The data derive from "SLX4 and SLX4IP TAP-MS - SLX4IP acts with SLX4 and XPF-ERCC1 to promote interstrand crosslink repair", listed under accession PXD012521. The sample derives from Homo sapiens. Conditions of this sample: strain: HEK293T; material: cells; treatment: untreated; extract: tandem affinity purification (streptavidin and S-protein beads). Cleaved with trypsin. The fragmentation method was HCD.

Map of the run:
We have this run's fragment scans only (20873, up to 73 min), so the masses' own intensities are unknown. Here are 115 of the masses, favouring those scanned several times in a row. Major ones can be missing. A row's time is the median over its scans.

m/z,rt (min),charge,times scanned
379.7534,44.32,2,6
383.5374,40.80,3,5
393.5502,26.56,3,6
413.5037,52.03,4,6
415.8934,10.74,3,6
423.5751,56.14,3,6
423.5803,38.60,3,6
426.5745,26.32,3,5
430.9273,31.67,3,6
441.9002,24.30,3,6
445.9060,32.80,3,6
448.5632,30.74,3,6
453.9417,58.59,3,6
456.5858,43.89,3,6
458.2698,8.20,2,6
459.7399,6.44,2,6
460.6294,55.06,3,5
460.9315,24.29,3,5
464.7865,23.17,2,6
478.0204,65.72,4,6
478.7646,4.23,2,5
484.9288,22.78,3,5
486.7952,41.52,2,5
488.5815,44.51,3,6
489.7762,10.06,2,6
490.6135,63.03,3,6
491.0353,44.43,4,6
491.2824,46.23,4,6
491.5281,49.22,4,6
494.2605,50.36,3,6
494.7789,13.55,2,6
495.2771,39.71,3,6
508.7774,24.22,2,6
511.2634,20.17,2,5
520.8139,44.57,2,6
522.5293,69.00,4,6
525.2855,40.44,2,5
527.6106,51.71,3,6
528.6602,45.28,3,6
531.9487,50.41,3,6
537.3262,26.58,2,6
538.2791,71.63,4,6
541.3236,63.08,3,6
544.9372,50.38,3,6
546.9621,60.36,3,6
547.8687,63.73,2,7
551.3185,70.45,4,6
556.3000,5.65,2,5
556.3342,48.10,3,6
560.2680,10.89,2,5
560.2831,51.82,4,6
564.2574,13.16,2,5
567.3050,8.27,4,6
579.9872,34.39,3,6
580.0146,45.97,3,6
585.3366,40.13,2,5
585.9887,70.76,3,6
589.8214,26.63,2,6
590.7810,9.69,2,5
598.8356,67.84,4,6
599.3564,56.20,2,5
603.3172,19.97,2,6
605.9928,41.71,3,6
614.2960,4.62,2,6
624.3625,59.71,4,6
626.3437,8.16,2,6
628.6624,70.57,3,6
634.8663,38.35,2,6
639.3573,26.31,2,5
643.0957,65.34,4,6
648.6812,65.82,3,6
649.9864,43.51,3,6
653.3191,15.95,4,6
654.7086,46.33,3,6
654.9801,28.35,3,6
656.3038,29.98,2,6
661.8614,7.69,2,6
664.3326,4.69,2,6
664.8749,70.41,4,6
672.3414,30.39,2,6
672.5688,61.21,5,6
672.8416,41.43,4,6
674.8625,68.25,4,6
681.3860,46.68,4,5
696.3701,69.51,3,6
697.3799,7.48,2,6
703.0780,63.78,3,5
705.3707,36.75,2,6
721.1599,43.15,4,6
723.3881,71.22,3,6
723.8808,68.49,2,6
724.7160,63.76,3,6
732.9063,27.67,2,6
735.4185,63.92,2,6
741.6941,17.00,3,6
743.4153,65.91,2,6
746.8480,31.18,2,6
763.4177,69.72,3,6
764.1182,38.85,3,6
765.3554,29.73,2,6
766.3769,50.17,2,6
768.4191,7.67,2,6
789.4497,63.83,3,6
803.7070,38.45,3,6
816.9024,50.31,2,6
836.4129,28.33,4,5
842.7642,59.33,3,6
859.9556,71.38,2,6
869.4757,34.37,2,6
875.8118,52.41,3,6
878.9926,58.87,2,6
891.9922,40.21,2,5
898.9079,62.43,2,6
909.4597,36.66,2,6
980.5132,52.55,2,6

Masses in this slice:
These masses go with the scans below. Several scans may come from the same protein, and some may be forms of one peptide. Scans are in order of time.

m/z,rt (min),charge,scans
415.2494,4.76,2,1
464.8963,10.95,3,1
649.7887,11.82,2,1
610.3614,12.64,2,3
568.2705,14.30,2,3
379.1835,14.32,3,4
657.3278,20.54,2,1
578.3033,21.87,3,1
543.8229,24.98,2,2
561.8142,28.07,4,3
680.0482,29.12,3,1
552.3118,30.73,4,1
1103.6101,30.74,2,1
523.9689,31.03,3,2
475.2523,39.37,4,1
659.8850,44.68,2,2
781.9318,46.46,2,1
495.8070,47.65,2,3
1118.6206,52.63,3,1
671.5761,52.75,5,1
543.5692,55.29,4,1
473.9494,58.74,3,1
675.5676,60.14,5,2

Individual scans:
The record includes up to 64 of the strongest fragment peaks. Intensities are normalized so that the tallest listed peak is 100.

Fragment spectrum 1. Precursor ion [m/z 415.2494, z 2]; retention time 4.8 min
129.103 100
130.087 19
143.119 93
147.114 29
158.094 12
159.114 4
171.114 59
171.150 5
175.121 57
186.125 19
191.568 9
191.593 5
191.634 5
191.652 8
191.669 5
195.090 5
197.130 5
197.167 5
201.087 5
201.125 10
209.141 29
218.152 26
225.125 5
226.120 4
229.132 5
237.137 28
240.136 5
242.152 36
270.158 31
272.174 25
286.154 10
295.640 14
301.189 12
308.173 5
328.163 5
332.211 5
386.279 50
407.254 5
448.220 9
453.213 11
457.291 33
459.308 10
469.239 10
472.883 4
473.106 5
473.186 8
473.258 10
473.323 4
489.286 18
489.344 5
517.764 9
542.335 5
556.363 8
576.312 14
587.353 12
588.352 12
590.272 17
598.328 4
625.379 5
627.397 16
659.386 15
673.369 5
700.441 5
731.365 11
Peptide: AVAVDRAK (high)
What each peak is: [(129.103, "y1-H2O"), (130.087, "y1-NH3"), (143.119, "a2"), (147.114, "y1"), (171.114, "b2"), (201.125, "y2-NH3"), (218.152, "y2"), (242.152, "b3"), (489.286, "y4"), (588.352, "y5"), (659.386, "y6")]

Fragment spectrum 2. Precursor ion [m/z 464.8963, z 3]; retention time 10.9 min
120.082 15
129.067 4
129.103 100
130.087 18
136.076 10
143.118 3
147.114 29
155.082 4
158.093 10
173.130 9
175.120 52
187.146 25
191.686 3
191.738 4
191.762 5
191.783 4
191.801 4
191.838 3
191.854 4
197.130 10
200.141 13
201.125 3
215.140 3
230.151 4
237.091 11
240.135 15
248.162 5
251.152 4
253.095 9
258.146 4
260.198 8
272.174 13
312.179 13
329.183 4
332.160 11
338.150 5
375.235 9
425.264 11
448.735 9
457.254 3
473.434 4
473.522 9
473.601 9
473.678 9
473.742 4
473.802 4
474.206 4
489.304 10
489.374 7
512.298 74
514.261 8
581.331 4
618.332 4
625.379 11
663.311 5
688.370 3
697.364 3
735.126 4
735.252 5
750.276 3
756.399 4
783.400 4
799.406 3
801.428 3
Peptide: EKM[Oxidation]SM[Oxidation]EISIHR (very high)
What each peak is: [(158.093, "y1-NH3"), (175.120, "y1"), (230.151, "a2"), (240.135, "b2-H2O"), (258.146, "b2"), (312.179, "y2"), (425.264, "y3"), (474.206, "b4-H2O"), (512.298, "y4"), (625.379, "y5")]

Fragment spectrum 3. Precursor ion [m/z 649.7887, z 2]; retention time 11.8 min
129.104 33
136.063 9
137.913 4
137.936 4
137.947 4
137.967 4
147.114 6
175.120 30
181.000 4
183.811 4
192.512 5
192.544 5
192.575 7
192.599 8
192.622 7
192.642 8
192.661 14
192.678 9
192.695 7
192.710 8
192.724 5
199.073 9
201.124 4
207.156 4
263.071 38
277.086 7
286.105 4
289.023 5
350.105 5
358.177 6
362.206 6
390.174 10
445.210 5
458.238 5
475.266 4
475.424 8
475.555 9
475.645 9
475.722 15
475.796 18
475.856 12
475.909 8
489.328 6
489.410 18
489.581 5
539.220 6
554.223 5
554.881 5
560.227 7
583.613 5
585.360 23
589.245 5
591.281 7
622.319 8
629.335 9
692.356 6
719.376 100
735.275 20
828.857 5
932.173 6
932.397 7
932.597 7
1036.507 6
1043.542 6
Peptide: M[Oxidation]DSTEPPYSQK (very high)
What each peak is: [(129.104, "y1-H2O"), (147.114, "y1"), (199.073, "b2-CH4SO"), (263.071, "b2"), (286.105, "b3-CH4SO"), (350.105, "b3"), (358.177, "internal-PPY"), (362.206, "y3"), (445.210, "internal-PPYS"), (622.319, "y5"), (719.376, "y6"), (1036.507, "y9")]

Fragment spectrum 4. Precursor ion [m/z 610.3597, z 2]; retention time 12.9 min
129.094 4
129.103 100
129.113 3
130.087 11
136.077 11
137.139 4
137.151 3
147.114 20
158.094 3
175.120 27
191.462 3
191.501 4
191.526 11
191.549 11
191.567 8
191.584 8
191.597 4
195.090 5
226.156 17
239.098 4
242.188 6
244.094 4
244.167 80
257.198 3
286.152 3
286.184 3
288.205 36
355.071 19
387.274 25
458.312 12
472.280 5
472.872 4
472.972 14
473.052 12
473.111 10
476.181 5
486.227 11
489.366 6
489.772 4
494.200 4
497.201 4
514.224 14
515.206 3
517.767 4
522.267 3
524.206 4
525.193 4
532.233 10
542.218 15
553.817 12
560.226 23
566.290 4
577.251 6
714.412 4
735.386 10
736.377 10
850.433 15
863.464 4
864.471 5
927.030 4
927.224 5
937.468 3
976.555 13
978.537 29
Peptide: IKKNEYSIPK (very high)
What each peak is: [(129.103, "y1-H2O"), (130.087, "y1-NH3"), (136.077, "Y immonium"), (147.114, "y1"), (226.156, "y2-H2O"), (242.188, "b2"), (244.167, "y2"), (489.772, "y8²⁺"), (553.817, "y9²⁺"), (850.433, "y7"), (863.464, "b7"), (976.555, "b8"), (978.537, "y8")]

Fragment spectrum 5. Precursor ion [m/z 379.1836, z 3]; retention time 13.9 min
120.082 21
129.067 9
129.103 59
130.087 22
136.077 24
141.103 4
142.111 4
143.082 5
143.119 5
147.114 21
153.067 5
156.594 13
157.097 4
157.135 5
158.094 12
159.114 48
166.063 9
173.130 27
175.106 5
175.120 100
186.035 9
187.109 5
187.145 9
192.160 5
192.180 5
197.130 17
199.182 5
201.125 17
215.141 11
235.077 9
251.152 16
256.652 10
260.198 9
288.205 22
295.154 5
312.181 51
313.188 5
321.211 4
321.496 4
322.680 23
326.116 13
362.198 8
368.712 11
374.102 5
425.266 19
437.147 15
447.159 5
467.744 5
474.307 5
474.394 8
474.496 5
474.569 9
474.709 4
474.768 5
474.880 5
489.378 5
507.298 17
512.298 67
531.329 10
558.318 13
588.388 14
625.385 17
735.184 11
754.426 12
Relative to scan 2, this peptide measures about 257.14 Da lighter. Shared peaks include that scan's y1, y2, y3, y4 and y5.
Peptide: M[Oxidation]SM[Oxidation]EISIHR (very high)
What each peak is: [(156.594, "y2²⁺"), (157.097, "y2²⁺ M+1"), (158.094, "y1-NH3"), (175.120, "y1"), (235.077, "b2"), (256.652, "y4²⁺"), (295.154, "y2-NH3"), (312.181, "y2"), (368.712, "y6-H2O²⁺"), (425.266, "y3"), (447.159, "b4-CH4SO"), (512.298, "y4"), (625.385, "y5"), (754.426, "y6")]

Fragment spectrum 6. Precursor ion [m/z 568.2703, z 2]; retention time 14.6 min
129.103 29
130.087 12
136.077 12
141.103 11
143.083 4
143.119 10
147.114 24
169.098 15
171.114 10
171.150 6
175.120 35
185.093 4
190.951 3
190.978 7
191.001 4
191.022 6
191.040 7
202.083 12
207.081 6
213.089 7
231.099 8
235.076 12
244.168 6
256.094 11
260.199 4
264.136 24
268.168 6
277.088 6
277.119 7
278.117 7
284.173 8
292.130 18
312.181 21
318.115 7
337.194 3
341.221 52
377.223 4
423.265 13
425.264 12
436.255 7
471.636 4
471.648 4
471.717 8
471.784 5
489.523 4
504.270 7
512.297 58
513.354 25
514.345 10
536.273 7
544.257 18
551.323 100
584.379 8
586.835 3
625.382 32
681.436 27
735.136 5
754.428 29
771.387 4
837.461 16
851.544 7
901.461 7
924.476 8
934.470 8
The same neutral mass as scan 5, at another charge. The peaks in common include scan 5's b2, y1, y2, y3, y4, y5 and y6.
Peptide: M[Oxidation]SM[Oxidation]EISIHR (very high)
What each peak is: [(175.120, "y1"), (207.081, "a2"), (235.076, "b2"), (312.181, "y2"), (318.115, "b3-CH4SO"), (425.264, "y3"), (512.297, "y4"), (536.273, "parent-CH4SO²⁺"), (625.382, "y5"), (754.428, "y6"), (837.461, "y7-CH4SO"), (901.461, "y7")]

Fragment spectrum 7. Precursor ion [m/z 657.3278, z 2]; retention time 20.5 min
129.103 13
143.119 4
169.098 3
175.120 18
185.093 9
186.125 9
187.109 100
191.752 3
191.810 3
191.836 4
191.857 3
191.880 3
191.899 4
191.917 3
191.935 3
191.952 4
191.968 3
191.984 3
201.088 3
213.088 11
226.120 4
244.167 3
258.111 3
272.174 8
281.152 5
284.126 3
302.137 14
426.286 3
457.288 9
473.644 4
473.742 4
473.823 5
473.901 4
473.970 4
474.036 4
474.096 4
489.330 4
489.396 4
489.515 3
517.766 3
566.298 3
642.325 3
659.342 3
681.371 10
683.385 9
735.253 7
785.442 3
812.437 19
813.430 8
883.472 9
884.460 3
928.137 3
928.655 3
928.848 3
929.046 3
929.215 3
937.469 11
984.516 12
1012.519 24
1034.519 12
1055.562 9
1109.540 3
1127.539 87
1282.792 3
Peptide: GLVRQEEAEDPA (very high)
What each peak is: [(143.119, "a2"), (169.098, "y2-H2O"), (185.093, "internal-DP-CO"), (187.109, "y2"), (201.088, "internal-EA"), (213.088, "internal-DP"), (258.111, "internal-QE"), (284.126, "y3-H2O"), (302.137, "y3"), (426.286, "b4"), (683.385, "b6"), (812.437, "b7"), (883.472, "b8"), (984.516, "a9"), (1012.519, "b9"), (1109.540, "b10-H2O"), (1127.539, "b10")]

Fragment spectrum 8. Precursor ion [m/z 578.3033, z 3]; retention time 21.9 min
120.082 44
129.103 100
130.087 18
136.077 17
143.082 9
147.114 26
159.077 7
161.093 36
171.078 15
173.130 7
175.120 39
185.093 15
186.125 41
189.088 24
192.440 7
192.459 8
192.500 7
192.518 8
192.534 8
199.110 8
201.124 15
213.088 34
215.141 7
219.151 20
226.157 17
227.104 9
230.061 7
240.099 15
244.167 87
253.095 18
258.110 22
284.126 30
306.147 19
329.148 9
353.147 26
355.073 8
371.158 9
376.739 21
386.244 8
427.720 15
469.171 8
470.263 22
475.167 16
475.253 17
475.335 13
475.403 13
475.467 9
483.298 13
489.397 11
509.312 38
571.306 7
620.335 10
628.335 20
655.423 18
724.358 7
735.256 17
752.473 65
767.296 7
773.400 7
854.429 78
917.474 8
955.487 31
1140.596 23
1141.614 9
Peptide: TSSAFVGKTPEASPEPK (very high)
What each peak is: [(120.082, "F immonium"), (129.103, "y1-H2O"), (130.087, "y1-NH3"), (147.114, "y1"), (161.093, "a2"), (171.078, "b2-H2O"), (189.088, "b2"), (226.157, "y2-H2O"), (244.167, "y2"), (258.110, "b3-H2O"), (306.147, "internal-SAF"), (329.148, "b4-H2O"), (386.244, "internal-VGKT"), (427.720, "y8²⁺"), (470.263, "y4"), (620.335, "y12²⁺"), (628.335, "y6"), (854.429, "y8"), (955.487, "y9"), (1140.596, "y11")]

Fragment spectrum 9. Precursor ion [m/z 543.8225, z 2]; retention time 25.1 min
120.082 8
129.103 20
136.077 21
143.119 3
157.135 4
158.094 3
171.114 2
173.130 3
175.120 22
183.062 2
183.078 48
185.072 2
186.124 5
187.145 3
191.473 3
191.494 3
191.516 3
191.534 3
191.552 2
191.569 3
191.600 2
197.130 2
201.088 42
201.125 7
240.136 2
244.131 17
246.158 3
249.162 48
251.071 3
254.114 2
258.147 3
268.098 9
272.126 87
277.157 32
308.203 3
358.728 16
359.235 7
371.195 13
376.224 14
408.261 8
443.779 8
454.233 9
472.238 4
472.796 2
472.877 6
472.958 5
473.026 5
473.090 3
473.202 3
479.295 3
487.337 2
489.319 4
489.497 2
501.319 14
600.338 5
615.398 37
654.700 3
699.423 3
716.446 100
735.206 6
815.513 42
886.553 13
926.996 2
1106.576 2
Peptide: [Acetyl]-SAAVTAGKLAR (very high)
What each peak is: [(143.119, "internal-AV-CO"), (158.094, "y1-NH3"), (171.114, "internal-AV"), (173.130, "internal-VT-CO"), (175.120, "y1"), (183.078, "b2-H2O"), (186.124, "internal-GK"), (201.088, "b2"), (201.125, "internal-VT"), (244.131, "a3"), (246.158, "y2"), (254.114, "b3-H2O"), (272.126, "b3"), (308.203, "y6²⁺"), (358.728, "y7²⁺"), (371.195, "b4"), (408.261, "y8²⁺"), (443.779, "y9²⁺"), (454.233, "b5-H2O"), (479.295, "y10²⁺"), (487.337, "y4"), (615.398, "y6"), (699.423, "y7-NH3"), (716.446, "y7"), (815.513, "y8"), (886.553, "y9")]

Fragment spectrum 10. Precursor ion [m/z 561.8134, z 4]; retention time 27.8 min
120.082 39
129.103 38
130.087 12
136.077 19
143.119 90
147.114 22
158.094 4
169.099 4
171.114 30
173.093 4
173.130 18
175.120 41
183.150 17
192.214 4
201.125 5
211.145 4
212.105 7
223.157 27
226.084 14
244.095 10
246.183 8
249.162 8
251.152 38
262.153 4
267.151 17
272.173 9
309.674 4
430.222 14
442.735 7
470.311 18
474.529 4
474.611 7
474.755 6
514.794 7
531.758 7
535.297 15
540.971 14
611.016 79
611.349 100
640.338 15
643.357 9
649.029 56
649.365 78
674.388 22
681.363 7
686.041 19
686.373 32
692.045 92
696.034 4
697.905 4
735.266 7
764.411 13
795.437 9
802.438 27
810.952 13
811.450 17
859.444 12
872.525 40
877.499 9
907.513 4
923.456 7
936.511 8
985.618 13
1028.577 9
Peptide: GLENPLPERPREKEEPVVR (high)
What each peak is: [(143.119, "a2"), (158.094, "y1-NH3"), (171.114, "b2"), (175.120, "y1"), (470.311, "y4"), (540.971, "y13³⁺"), (611.016, "y15³⁺"), (611.349, "y15³⁺ M+1"), (649.029, "y16³⁺"), (649.365, "y16³⁺ M+1"), (692.045, "y17³⁺"), (697.905, "y11²⁺"), (802.438, "y13-NH3²⁺"), (810.952, "y13²⁺"), (811.450, "y13²⁺ M+1"), (907.513, "y15-NH3²⁺")]

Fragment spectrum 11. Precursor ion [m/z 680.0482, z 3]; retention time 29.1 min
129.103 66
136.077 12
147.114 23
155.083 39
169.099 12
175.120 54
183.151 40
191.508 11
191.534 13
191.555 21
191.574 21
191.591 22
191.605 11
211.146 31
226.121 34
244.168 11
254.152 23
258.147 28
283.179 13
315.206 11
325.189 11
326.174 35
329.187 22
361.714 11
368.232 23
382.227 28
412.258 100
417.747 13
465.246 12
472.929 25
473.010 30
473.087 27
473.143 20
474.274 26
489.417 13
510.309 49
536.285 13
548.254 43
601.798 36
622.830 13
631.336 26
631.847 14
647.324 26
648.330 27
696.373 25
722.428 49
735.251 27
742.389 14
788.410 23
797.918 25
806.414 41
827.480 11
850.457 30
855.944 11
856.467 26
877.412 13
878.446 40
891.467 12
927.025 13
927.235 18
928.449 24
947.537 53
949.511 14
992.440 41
Peptide: ADPGKAGVPGVAAPGAPAAAPPAK (high)
What each peak is: [(129.103, "y1-H2O"), (147.114, "y1"), (226.121, "b5-H2O²⁺"), (254.152, "internal-GVP"), (283.179, "internal-PGK"), (315.206, "y3"), (325.189, "internal-AGVP"), (361.714, "y8²⁺"), (412.258, "y4"), (465.246, "internal-PGAPAA"), (474.274, "y11²⁺"), (510.309, "internal-PGKAGV"), (696.373, "b8"), (722.428, "y8"), (850.457, "b10"), (947.537, "y11"), (949.511, "b11")]

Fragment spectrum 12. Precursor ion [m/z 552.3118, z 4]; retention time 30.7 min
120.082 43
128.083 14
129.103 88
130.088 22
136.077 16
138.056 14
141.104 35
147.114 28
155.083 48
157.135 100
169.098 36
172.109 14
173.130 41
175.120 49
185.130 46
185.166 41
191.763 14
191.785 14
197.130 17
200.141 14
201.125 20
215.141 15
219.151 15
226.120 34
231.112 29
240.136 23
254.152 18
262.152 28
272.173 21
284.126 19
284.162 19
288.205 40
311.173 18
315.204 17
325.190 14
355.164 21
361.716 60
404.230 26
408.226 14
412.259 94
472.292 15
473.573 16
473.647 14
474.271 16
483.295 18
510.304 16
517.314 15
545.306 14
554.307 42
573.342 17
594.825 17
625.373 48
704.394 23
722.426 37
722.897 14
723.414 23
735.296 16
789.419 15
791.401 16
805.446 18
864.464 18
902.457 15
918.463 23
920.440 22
Compared with scan 11, this peptide measures about 168.10 Da heavier. Shared peaks include that scan's y1, y3, y4, y8, y8²⁺ and y11²⁺. Shifted by that mass: that scan's b8 to 864.464 (b10 here).
Peptide: APADPGKAGVPGVAAPGAPAAAPPAK (very high)
What each peak is: [(129.103, "y1-H2O"), (130.088, "y1-NH3"), (141.104, "a2"), (147.114, "y1"), (169.098, "b2"), (200.141, "y2-H2O"), (201.125, "y2-NH3"), (226.120, "internal-APG"), (240.136, "b3"), (254.152, "internal-GVP"), (284.126, "internal-PAD"), (311.173, "internal-GVPG"), (315.204, "y3"), (325.190, "internal-AGVP"), (355.164, "b4"), (361.716, "y8²⁺"), (408.226, "internal-PAAAP"), (412.259, "y4"), (474.271, "y11²⁺"), (483.295, "y5"), (510.304, "internal-PGKAGV"), (545.306, "y13²⁺"), (594.825, "b14²⁺"), (625.373, "y7"), (722.426, "y8"), (864.464, "b10")]

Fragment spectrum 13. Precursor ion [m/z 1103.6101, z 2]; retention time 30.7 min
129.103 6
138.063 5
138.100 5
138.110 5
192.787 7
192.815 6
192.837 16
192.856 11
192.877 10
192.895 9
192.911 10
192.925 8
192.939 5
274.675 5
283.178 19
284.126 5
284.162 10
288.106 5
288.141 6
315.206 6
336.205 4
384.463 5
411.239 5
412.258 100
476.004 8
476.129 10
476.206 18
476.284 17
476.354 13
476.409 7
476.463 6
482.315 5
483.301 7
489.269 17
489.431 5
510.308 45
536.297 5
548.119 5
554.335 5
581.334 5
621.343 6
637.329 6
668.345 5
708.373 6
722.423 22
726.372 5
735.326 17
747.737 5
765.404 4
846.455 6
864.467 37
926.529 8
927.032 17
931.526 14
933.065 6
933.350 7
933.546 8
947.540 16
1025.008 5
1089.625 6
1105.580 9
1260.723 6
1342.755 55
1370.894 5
Same neutral mass as scan 12, in a different charge state and at about the same time. Shared peaks include scan 12's b10, y3, y4, y5 and y8.
Peptide: APADPGKAGVPGVAAPGAPAAAPPAK (high)
What each peak is: [(129.103, "y1-H2O"), (283.178, "internal-PGK"), (284.126, "internal-PAD"), (315.206, "y3"), (411.239, "internal-PGKAG"), (412.258, "y4"), (483.301, "y5"), (510.308, "internal-PGKAGV"), (554.335, "y6"), (621.343, "b15-H2O²⁺"), (637.329, "b7"), (708.373, "b8"), (722.423, "y8"), (765.404, "b9"), (846.455, "b10-H2O"), (864.467, "b10"), (926.529, "y22²⁺"), (927.032, "y22²⁺ M+1"), (947.540, "y11"), (1089.625, "y13"), (1342.755, "y16")]

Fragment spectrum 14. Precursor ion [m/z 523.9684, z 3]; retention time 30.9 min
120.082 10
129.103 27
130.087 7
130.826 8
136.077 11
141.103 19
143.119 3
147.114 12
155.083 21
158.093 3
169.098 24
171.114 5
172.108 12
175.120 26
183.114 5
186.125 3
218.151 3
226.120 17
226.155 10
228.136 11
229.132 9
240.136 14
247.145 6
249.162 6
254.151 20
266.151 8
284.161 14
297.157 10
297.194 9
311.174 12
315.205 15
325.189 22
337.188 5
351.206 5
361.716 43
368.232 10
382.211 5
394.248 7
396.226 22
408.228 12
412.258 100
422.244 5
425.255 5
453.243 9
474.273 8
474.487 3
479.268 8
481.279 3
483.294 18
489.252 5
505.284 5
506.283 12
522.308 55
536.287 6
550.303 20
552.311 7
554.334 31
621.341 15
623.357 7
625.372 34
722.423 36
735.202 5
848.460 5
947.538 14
Against scan 11, this peptide measures about 468.24 Da lighter. Recurring here: scan 11's y1, y3, y4, y8, y8²⁺, y11 and y11²⁺. Moved by the same mass: that scan's b8 to 228.136 (b3 here), b10 to 382.211 (b5 here), b11 to 481.279 (b6 here).
Peptide: AGVPGVAAPGAPAAAPPAK (very high)
What each peak is: [(129.103, "y1-H2O"), (130.087, "y1-NH3"), (141.103, "internal-AP-CO"), (143.119, "internal-VA-CO"), (147.114, "y1"), (155.083, "internal-PG"), (169.098, "internal-AP"), (171.114, "internal-VA"), (218.151, "y2"), (226.120, "internal-APG"), (228.136, "b3"), (240.136, "internal-AAP"), (254.151, "internal-GVP"), (266.151, "internal-APP"), (297.157, "internal-AAPG"), (297.194, "y3-H2O"), (311.174, "internal-GVPG"), (315.205, "y3"), (325.189, "b4"), (337.188, "internal-AAPP"), (361.716, "y8²⁺"), (382.211, "b5"), (394.248, "y4-H2O"), (396.226, "internal-PGVAA"), (408.228, "internal-PAAAP"), (412.258, "y4"), (474.273, "y11²⁺"), (481.279, "b6"), (483.294, "y5"), (505.284, "internal-PAAAPP"), (554.334, "y6"), (623.357, "b8"), (625.372, "y7"), (722.423, "y8"), (947.538, "y11")]

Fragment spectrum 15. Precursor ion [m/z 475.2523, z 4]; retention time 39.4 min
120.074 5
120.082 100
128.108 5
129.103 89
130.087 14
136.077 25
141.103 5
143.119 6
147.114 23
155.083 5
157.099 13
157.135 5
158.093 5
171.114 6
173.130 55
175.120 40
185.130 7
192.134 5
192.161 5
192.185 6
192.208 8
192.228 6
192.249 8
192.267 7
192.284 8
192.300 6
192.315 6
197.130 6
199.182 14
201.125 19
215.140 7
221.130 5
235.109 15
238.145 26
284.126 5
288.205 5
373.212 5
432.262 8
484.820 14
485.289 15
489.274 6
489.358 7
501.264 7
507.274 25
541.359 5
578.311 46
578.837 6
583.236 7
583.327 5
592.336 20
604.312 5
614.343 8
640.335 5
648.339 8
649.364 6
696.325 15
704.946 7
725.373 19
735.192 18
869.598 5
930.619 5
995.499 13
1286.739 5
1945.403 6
Peptide: IGDFGLATKVEYDGERK (high)
What each peak is: [(120.082, "F immonium"), (129.103, "y1-H2O"), (130.087, "y1-NH3"), (136.077, "Y immonium"), (143.119, "a2"), (147.114, "y1"), (171.114, "b2"), (432.262, "y3"), (489.274, "y4"), (604.312, "y5"), (648.339, "y11²⁺"), (995.499, "y8")]

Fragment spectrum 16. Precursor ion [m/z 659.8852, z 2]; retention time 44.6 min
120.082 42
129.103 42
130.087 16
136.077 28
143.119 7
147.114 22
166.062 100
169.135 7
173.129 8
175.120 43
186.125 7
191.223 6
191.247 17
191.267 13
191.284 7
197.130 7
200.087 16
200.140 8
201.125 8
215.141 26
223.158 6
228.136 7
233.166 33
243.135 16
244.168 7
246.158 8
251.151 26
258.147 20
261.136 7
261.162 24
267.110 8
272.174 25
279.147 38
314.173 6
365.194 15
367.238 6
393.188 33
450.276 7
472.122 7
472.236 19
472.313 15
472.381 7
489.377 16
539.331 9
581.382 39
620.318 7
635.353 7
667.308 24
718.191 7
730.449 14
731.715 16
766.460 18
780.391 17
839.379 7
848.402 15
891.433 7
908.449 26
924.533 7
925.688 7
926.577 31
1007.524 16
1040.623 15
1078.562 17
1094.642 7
Peptide: [Formyl]-HINPVAASLIQK (low)
What each peak is: [(129.103, "y1-H2O"), (130.087, "y1-NH3"), (147.114, "y1"), (166.062, "b1"), (251.151, "a2"), (258.147, "y2-NH3"), (261.136, "b2-H2O"), (279.147, "b2"), (365.194, "a3"), (393.188, "b3"), (472.236, "b4-H2O"), (730.449, "y7"), (926.577, "y9"), (1040.623, "y10")]

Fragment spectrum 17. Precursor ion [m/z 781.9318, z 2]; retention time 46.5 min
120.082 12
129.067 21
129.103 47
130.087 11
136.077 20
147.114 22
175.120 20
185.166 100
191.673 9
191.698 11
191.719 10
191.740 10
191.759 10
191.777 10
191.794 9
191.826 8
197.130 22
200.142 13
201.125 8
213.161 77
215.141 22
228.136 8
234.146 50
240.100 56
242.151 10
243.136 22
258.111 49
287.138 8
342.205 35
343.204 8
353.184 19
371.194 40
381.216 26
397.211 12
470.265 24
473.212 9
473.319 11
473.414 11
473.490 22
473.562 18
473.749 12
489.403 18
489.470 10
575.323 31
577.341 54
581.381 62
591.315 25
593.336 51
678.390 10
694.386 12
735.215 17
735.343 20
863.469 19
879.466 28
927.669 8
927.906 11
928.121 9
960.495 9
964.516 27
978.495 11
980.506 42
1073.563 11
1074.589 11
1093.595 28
Peptide: VLEQLTGQTP[Oxidation]VFSK (moderate)
What each peak is: [(120.082, "F immonium"), (129.103, "y1-H2O"), (130.087, "y1-NH3"), (147.114, "y1"), (185.166, "a2"), (213.161, "b2"), (234.146, "y2"), (287.138, "internal-TGQ"), (342.205, "b3"), (353.184, "internal-LEQ-H2O"), (371.194, "internal-LEQ"), (381.216, "y3"), (470.265, "b4"), (575.323, "y5-H2O"), (593.336, "y5"), (694.386, "y6"), (879.466, "y8"), (980.506, "y9"), (1093.595, "y10")]

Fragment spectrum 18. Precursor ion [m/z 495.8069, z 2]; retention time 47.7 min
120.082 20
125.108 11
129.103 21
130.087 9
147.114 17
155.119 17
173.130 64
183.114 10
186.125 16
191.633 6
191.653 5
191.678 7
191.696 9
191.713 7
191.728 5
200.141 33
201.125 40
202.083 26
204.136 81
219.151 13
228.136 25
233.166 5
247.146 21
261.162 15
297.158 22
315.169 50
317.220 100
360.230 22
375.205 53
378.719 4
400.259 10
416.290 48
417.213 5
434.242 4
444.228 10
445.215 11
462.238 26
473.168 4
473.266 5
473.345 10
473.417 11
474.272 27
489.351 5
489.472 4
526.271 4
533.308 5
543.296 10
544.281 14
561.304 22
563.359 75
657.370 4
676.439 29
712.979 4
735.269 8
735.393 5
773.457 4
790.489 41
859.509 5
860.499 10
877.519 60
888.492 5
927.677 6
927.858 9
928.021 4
Peptide: LSNIFVIGK (very high)
What each peak is: [(120.082, "F immonium"), (129.103, "y1-H2O"), (130.087, "y1-NH3"), (147.114, "y1"), (173.130, "a2"), (183.114, "b2-H2O"), (186.125, "y2-H2O"), (200.141, "internal-NI-CO"), (201.125, "b2"), (202.083, "internal-SN"), (204.136, "y2"), (219.151, "internal-FV-CO"), (228.136, "internal-NI"), (233.166, "internal-IF-CO"), (247.146, "internal-FV"), (261.162, "internal-IF"), (297.158, "b3-H2O"), (315.169, "b3"), (317.220, "y3"), (360.230, "internal-IFV"), (375.205, "internal-NIF"), (416.290, "y4"), (462.238, "internal-SNIF"), (474.272, "internal-NIFV"), (563.359, "y5"), (657.370, "b6-NH3"), (676.439, "y6"), (773.457, "y7-NH3"), (790.489, "y7"), (859.509, "y8-H2O"), (860.499, "y8-NH3"), (877.519, "y8")]

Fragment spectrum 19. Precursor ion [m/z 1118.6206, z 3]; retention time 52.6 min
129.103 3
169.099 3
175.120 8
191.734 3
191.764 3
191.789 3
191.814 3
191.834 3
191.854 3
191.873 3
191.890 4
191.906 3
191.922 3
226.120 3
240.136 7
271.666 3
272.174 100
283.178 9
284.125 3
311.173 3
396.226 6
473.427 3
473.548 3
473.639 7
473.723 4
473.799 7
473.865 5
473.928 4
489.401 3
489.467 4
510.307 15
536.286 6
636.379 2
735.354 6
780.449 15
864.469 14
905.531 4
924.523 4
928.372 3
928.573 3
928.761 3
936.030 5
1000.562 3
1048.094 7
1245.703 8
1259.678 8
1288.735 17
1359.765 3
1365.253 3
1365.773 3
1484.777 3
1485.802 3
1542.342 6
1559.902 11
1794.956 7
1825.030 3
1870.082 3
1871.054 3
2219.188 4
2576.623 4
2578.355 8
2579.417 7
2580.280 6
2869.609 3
Relative to scan 12, this peptide measures about 1147.62 Da heavier. The peaks in common include that scan's b2, b3 and b10. Shifted by that mass, divided by the ion's charge: scan 12's y4 to 1559.902 (y14 here), y8 to 1870.082 (y18 here), y11²⁺ to 1048.094 (y21²⁺ here).
Peptide: APADPGKAGVPGVAAPGAPAAAPPAKEIPEVLVDPR (high)
What each peak is: [(169.099, "b2"), (175.120, "y1"), (226.120, "internal-APG"), (240.136, "b3"), (272.174, "y2"), (283.178, "internal-PGK"), (284.125, "internal-PAD"), (311.173, "internal-GVPG"), (396.226, "internal-PGVAA"), (510.307, "y9-H2O²⁺"), (636.379, "internal-PPAKEI"), (780.449, "y14²⁺"), (864.469, "b10"), (924.523, "y8"), (1048.094, "y21²⁺"), (1245.703, "y26²⁺"), (1259.678, "b15"), (1365.773, "y12"), (1484.777, "b18"), (1559.902, "y14"), (1794.956, "b22"), (1870.082, "y18"), (2219.188, "y23-H2O")]

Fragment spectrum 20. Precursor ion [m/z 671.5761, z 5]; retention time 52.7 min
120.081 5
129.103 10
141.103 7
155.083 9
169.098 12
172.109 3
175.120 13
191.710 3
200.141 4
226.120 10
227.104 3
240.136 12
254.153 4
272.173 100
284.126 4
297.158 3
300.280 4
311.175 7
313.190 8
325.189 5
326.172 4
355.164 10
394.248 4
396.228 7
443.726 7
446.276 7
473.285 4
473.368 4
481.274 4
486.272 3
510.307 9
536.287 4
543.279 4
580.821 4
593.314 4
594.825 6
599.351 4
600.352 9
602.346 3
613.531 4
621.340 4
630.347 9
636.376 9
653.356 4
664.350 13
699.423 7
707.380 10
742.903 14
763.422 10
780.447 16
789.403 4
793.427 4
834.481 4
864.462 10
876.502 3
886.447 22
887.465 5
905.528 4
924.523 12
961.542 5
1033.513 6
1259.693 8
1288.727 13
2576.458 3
The same neutral mass as scan 19, at another charge and at about the same time. Shared peaks include that scan's b2, b3, b10, b15, y1, y2, y8 and y14²⁺.
Peptide: APADPGKAGVPGVAAPGAPAAAPPAKEIPEVLVDPR (high)
What each peak is: [(141.103, "a2"), (155.083, "internal-PG"), (169.098, "b2"), (175.120, "y1"), (200.141, "internal-KA"), (226.120, "internal-APG"), (227.104, "internal-PE"), (240.136, "b3"), (254.153, "internal-GVP"), (272.173, "y2"), (284.126, "internal-PAD"), (297.158, "internal-AAPG"), (311.175, "internal-GVPG"), (325.189, "internal-AGVP"), (326.172, "internal-PEV"), (355.164, "b4"), (394.248, "internal-PPAK"), (396.228, "internal-PGVAA"), (486.272, "y4"), (510.307, "y9-H2O²⁺"), (594.825, "b14²⁺"), (599.351, "y5"), (621.340, "b15-H2O²⁺"), (630.347, "b15²⁺"), (636.376, "internal-PPAKEI"), (653.356, "internal-PEVLVD"), (707.380, "b17²⁺"), (742.903, "b18²⁺"), (780.447, "y14²⁺"), (864.462, "b10"), (924.523, "y8"), (1259.693, "b15")]

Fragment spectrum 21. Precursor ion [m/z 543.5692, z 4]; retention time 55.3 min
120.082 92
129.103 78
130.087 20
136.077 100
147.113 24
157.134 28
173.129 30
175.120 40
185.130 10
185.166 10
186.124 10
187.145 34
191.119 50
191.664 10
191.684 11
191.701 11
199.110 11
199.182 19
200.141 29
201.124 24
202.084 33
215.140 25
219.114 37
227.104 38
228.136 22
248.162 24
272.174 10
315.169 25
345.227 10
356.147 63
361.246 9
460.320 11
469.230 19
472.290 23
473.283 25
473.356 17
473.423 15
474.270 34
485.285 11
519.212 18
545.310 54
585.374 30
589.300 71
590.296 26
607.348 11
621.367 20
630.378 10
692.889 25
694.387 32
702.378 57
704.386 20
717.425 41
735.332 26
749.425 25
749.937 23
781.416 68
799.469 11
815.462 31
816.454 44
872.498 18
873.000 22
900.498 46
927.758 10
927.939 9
Peptide: LSNIFVIGKGNKPW[Dioxidation]ISLPR (high)
What each peak is: [(120.082, "F immonium"), (173.129, "a2"), (175.120, "y1"), (201.124, "b2"), (228.136, "y4-NH3²⁺"), (272.174, "y2"), (315.169, "b3"), (472.290, "y4"), (474.270, "internal-NIFV"), (585.374, "y5"), (692.889, "y12²⁺"), (749.425, "y13²⁺"), (872.498, "y15²⁺"), (873.000, "y15²⁺ M+1"), (900.498, "y7")]

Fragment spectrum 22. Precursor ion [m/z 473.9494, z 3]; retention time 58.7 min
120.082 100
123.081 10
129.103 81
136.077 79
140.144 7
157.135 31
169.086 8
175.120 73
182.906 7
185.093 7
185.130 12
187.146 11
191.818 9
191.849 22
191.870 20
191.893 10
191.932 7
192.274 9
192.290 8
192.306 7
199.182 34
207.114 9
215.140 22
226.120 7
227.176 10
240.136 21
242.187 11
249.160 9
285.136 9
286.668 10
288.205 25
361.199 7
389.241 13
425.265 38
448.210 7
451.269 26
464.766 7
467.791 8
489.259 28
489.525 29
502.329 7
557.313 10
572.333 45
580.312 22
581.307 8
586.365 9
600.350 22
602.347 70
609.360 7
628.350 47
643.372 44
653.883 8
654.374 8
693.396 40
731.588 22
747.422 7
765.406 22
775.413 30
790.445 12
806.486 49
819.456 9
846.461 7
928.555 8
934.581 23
Peptide: LAATEKLLEYLR (very high)
What each peak is: [(136.077, "Y immonium"), (157.135, "a2"), (175.120, "y1"), (185.130, "b2"), (288.205, "y2"), (451.269, "y3"), (467.791, "y7²⁺"), (580.312, "y4"), (609.360, "y10-H2O²⁺"), (653.883, "y11²⁺"), (693.396, "y5"), (806.486, "y6"), (934.581, "y7")]
Likely interfering peptide: LRGETAFAFHLR, 3+, precursor 473.27. Ions: y3 425.265, y4 572.333, b6 628.350, y5 643.372, b7 775.413, y6 790.445

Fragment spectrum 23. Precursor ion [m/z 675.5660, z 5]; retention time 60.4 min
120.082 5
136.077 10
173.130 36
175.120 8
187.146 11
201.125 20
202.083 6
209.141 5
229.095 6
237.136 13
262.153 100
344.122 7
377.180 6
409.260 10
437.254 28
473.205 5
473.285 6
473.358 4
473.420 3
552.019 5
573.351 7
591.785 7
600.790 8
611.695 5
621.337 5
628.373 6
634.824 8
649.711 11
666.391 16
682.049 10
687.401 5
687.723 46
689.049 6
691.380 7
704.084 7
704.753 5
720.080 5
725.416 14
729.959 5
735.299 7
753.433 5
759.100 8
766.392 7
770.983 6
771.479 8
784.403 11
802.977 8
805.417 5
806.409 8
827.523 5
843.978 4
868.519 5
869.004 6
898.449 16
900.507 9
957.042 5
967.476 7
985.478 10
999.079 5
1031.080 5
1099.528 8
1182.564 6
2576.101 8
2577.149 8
Peptide: no confident match

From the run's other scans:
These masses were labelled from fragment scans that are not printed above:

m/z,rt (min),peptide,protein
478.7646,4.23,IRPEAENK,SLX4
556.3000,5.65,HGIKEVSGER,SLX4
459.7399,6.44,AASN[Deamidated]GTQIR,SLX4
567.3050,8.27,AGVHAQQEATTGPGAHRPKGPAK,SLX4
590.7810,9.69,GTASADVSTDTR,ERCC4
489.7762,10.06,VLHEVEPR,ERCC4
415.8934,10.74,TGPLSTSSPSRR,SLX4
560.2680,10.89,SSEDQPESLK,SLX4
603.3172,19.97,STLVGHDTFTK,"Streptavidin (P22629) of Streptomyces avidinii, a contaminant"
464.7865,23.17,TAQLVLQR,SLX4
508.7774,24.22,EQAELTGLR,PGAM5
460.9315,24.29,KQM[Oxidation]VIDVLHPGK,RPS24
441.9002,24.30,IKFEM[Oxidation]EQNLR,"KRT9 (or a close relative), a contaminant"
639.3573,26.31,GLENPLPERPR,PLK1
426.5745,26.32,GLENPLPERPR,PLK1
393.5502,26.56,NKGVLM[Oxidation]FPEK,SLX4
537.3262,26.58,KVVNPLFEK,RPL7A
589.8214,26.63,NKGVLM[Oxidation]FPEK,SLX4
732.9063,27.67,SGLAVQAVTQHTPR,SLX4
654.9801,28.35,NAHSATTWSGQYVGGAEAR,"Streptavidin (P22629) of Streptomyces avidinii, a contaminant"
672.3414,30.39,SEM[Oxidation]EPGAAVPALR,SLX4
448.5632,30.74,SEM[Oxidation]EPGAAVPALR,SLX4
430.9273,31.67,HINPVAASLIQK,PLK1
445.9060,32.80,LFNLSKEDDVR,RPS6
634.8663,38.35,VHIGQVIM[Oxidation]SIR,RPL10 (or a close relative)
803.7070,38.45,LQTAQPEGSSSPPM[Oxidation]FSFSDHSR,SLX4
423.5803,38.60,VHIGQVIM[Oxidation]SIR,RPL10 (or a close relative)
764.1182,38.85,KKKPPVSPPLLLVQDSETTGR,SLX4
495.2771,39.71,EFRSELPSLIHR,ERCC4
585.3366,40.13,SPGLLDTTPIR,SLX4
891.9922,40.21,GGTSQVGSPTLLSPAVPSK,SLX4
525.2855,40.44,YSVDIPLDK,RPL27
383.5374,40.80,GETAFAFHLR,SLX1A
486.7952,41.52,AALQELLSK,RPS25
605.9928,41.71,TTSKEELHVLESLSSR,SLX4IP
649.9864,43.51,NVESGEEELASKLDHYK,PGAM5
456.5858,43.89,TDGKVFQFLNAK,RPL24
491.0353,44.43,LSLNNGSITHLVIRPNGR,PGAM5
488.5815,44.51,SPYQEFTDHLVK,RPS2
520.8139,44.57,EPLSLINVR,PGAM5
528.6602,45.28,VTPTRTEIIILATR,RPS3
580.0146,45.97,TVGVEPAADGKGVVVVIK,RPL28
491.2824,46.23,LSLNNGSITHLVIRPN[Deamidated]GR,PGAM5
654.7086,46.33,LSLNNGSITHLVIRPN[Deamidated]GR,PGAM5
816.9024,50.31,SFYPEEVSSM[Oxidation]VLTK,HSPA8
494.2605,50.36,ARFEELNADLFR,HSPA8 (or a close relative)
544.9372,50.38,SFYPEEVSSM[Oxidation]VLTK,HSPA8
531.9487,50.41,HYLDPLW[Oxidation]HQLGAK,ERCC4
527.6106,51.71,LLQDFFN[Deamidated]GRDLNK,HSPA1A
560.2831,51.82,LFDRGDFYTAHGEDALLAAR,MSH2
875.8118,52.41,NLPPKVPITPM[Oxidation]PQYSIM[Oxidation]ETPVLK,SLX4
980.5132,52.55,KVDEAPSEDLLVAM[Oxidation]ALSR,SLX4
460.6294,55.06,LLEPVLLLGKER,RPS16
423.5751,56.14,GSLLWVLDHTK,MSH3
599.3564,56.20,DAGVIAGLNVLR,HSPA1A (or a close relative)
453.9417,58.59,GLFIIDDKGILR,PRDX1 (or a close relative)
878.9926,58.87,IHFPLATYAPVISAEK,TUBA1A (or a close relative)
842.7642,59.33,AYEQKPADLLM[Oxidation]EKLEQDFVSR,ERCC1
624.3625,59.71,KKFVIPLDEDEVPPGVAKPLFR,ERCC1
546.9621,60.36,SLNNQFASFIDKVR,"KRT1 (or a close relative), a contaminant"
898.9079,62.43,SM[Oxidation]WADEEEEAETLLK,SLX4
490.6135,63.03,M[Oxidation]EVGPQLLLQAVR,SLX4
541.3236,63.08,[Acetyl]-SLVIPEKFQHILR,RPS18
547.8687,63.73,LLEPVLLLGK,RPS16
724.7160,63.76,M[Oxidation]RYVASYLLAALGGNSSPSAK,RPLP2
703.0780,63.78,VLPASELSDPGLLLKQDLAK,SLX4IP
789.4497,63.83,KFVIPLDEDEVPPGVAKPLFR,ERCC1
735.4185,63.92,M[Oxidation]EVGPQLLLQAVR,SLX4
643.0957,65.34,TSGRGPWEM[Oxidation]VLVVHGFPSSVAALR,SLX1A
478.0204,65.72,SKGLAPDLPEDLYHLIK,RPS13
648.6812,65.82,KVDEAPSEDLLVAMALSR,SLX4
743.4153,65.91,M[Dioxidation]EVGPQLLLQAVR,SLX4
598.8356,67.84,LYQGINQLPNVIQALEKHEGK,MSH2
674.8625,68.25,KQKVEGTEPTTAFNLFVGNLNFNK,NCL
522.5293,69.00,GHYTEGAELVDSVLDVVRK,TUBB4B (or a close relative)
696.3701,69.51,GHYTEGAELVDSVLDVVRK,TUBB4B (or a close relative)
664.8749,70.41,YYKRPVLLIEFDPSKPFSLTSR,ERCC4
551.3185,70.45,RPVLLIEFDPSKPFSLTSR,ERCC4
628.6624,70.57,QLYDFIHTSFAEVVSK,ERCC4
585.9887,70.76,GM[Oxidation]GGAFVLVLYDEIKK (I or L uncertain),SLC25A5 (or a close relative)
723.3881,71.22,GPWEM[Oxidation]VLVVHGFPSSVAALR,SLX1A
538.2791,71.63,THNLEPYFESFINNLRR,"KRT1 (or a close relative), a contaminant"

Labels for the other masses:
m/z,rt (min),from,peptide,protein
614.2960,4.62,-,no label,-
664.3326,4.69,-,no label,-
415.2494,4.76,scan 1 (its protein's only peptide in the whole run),AVAVDRAK,GBP6 (rests on one peptide)
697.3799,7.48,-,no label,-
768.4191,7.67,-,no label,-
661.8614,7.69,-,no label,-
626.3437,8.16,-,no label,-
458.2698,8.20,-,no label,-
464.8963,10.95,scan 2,EKM[Oxidation]SM[Oxidation]EISIHR,PLK1
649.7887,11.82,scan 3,M[Oxidation]DSTEPPYSQK,EEF1A1 (or a close relative)
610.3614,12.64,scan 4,IKKNEYSIPK,PLK1
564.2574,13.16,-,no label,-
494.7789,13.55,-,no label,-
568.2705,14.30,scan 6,M[Oxidation]SM[Oxidation]EISIHR,PLK1
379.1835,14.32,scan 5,M[Oxidation]SM[Oxidation]EISIHR,PLK1
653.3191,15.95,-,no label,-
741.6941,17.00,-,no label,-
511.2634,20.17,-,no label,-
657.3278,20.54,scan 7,GLVRQEEAEDPA,PLK1
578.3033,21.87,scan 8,TSSAFVGKTPEASPEPK,PSMD1
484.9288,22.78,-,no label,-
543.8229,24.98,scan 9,[Acetyl]-SAAVTAGKLAR,PLK1
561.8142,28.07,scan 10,GLENPLPERPREKEEPVVR,PLK1
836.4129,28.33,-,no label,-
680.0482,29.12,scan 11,ADPGKAGVPGVAAPGAPAAAPPAK,PLK1
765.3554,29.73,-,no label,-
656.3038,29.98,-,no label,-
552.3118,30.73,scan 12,APADPGKAGVPGVAAPGAPAAAPPAK,PLK1
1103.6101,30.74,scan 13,APADPGKAGVPGVAAPGAPAAAPPAK,PLK1
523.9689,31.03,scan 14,AGVPGVAAPGAPAAAPPAK,PLK1
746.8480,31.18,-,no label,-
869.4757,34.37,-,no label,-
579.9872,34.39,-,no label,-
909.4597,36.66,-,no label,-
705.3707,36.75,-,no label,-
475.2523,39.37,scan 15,IGDFGLATKVEYDGERK,PLK1
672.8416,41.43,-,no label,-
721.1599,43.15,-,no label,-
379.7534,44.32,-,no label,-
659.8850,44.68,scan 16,[Formyl]-HINPVAASLIQK (only a guess),"PLK1, if the peptide is right"
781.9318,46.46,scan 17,VLEQLTGQTP[Oxidation]VFSK (uncertain),"RPL11, if the peptide is right"
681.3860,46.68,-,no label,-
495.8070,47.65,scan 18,LSNIFVIGK,RPS4X
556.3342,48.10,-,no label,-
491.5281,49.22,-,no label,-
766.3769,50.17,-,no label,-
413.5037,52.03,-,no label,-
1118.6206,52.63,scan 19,APADPGKAGVPGVAAPGAPAAAPPAKEIPEVLVDPR,PLK1
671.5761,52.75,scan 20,APADPGKAGVPGVAAPGAPAAAPPAKEIPEVLVDPR,PLK1
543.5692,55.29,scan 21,LSNIFVIGKGNKPW[Dioxidation]ISLPR,RPS4X
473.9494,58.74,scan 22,LAATEKLLEYLR,MYBBP1A
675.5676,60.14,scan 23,no label,-
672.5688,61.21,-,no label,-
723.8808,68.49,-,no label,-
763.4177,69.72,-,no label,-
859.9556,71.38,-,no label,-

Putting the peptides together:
- Scans 2, 4, 5, 6, 7, 9, 10, 11, 12, 13, 14, 15, 19 and 20: 11 peptides of Serine/threonine-protein kinase PLK1 (PLK1, P53350). These scans cover residues 2-48, 96-106, 192-208, 263-272, 346-364 and 393-404 of its 603 residues. Scan 16 may belong here too.
- Scans 18 and 21: 2 peptides of Small ribosomal subunit protein eS4, X isoform (RPS4X, P62701). These scans cover residues 222-240 of its 263 residues.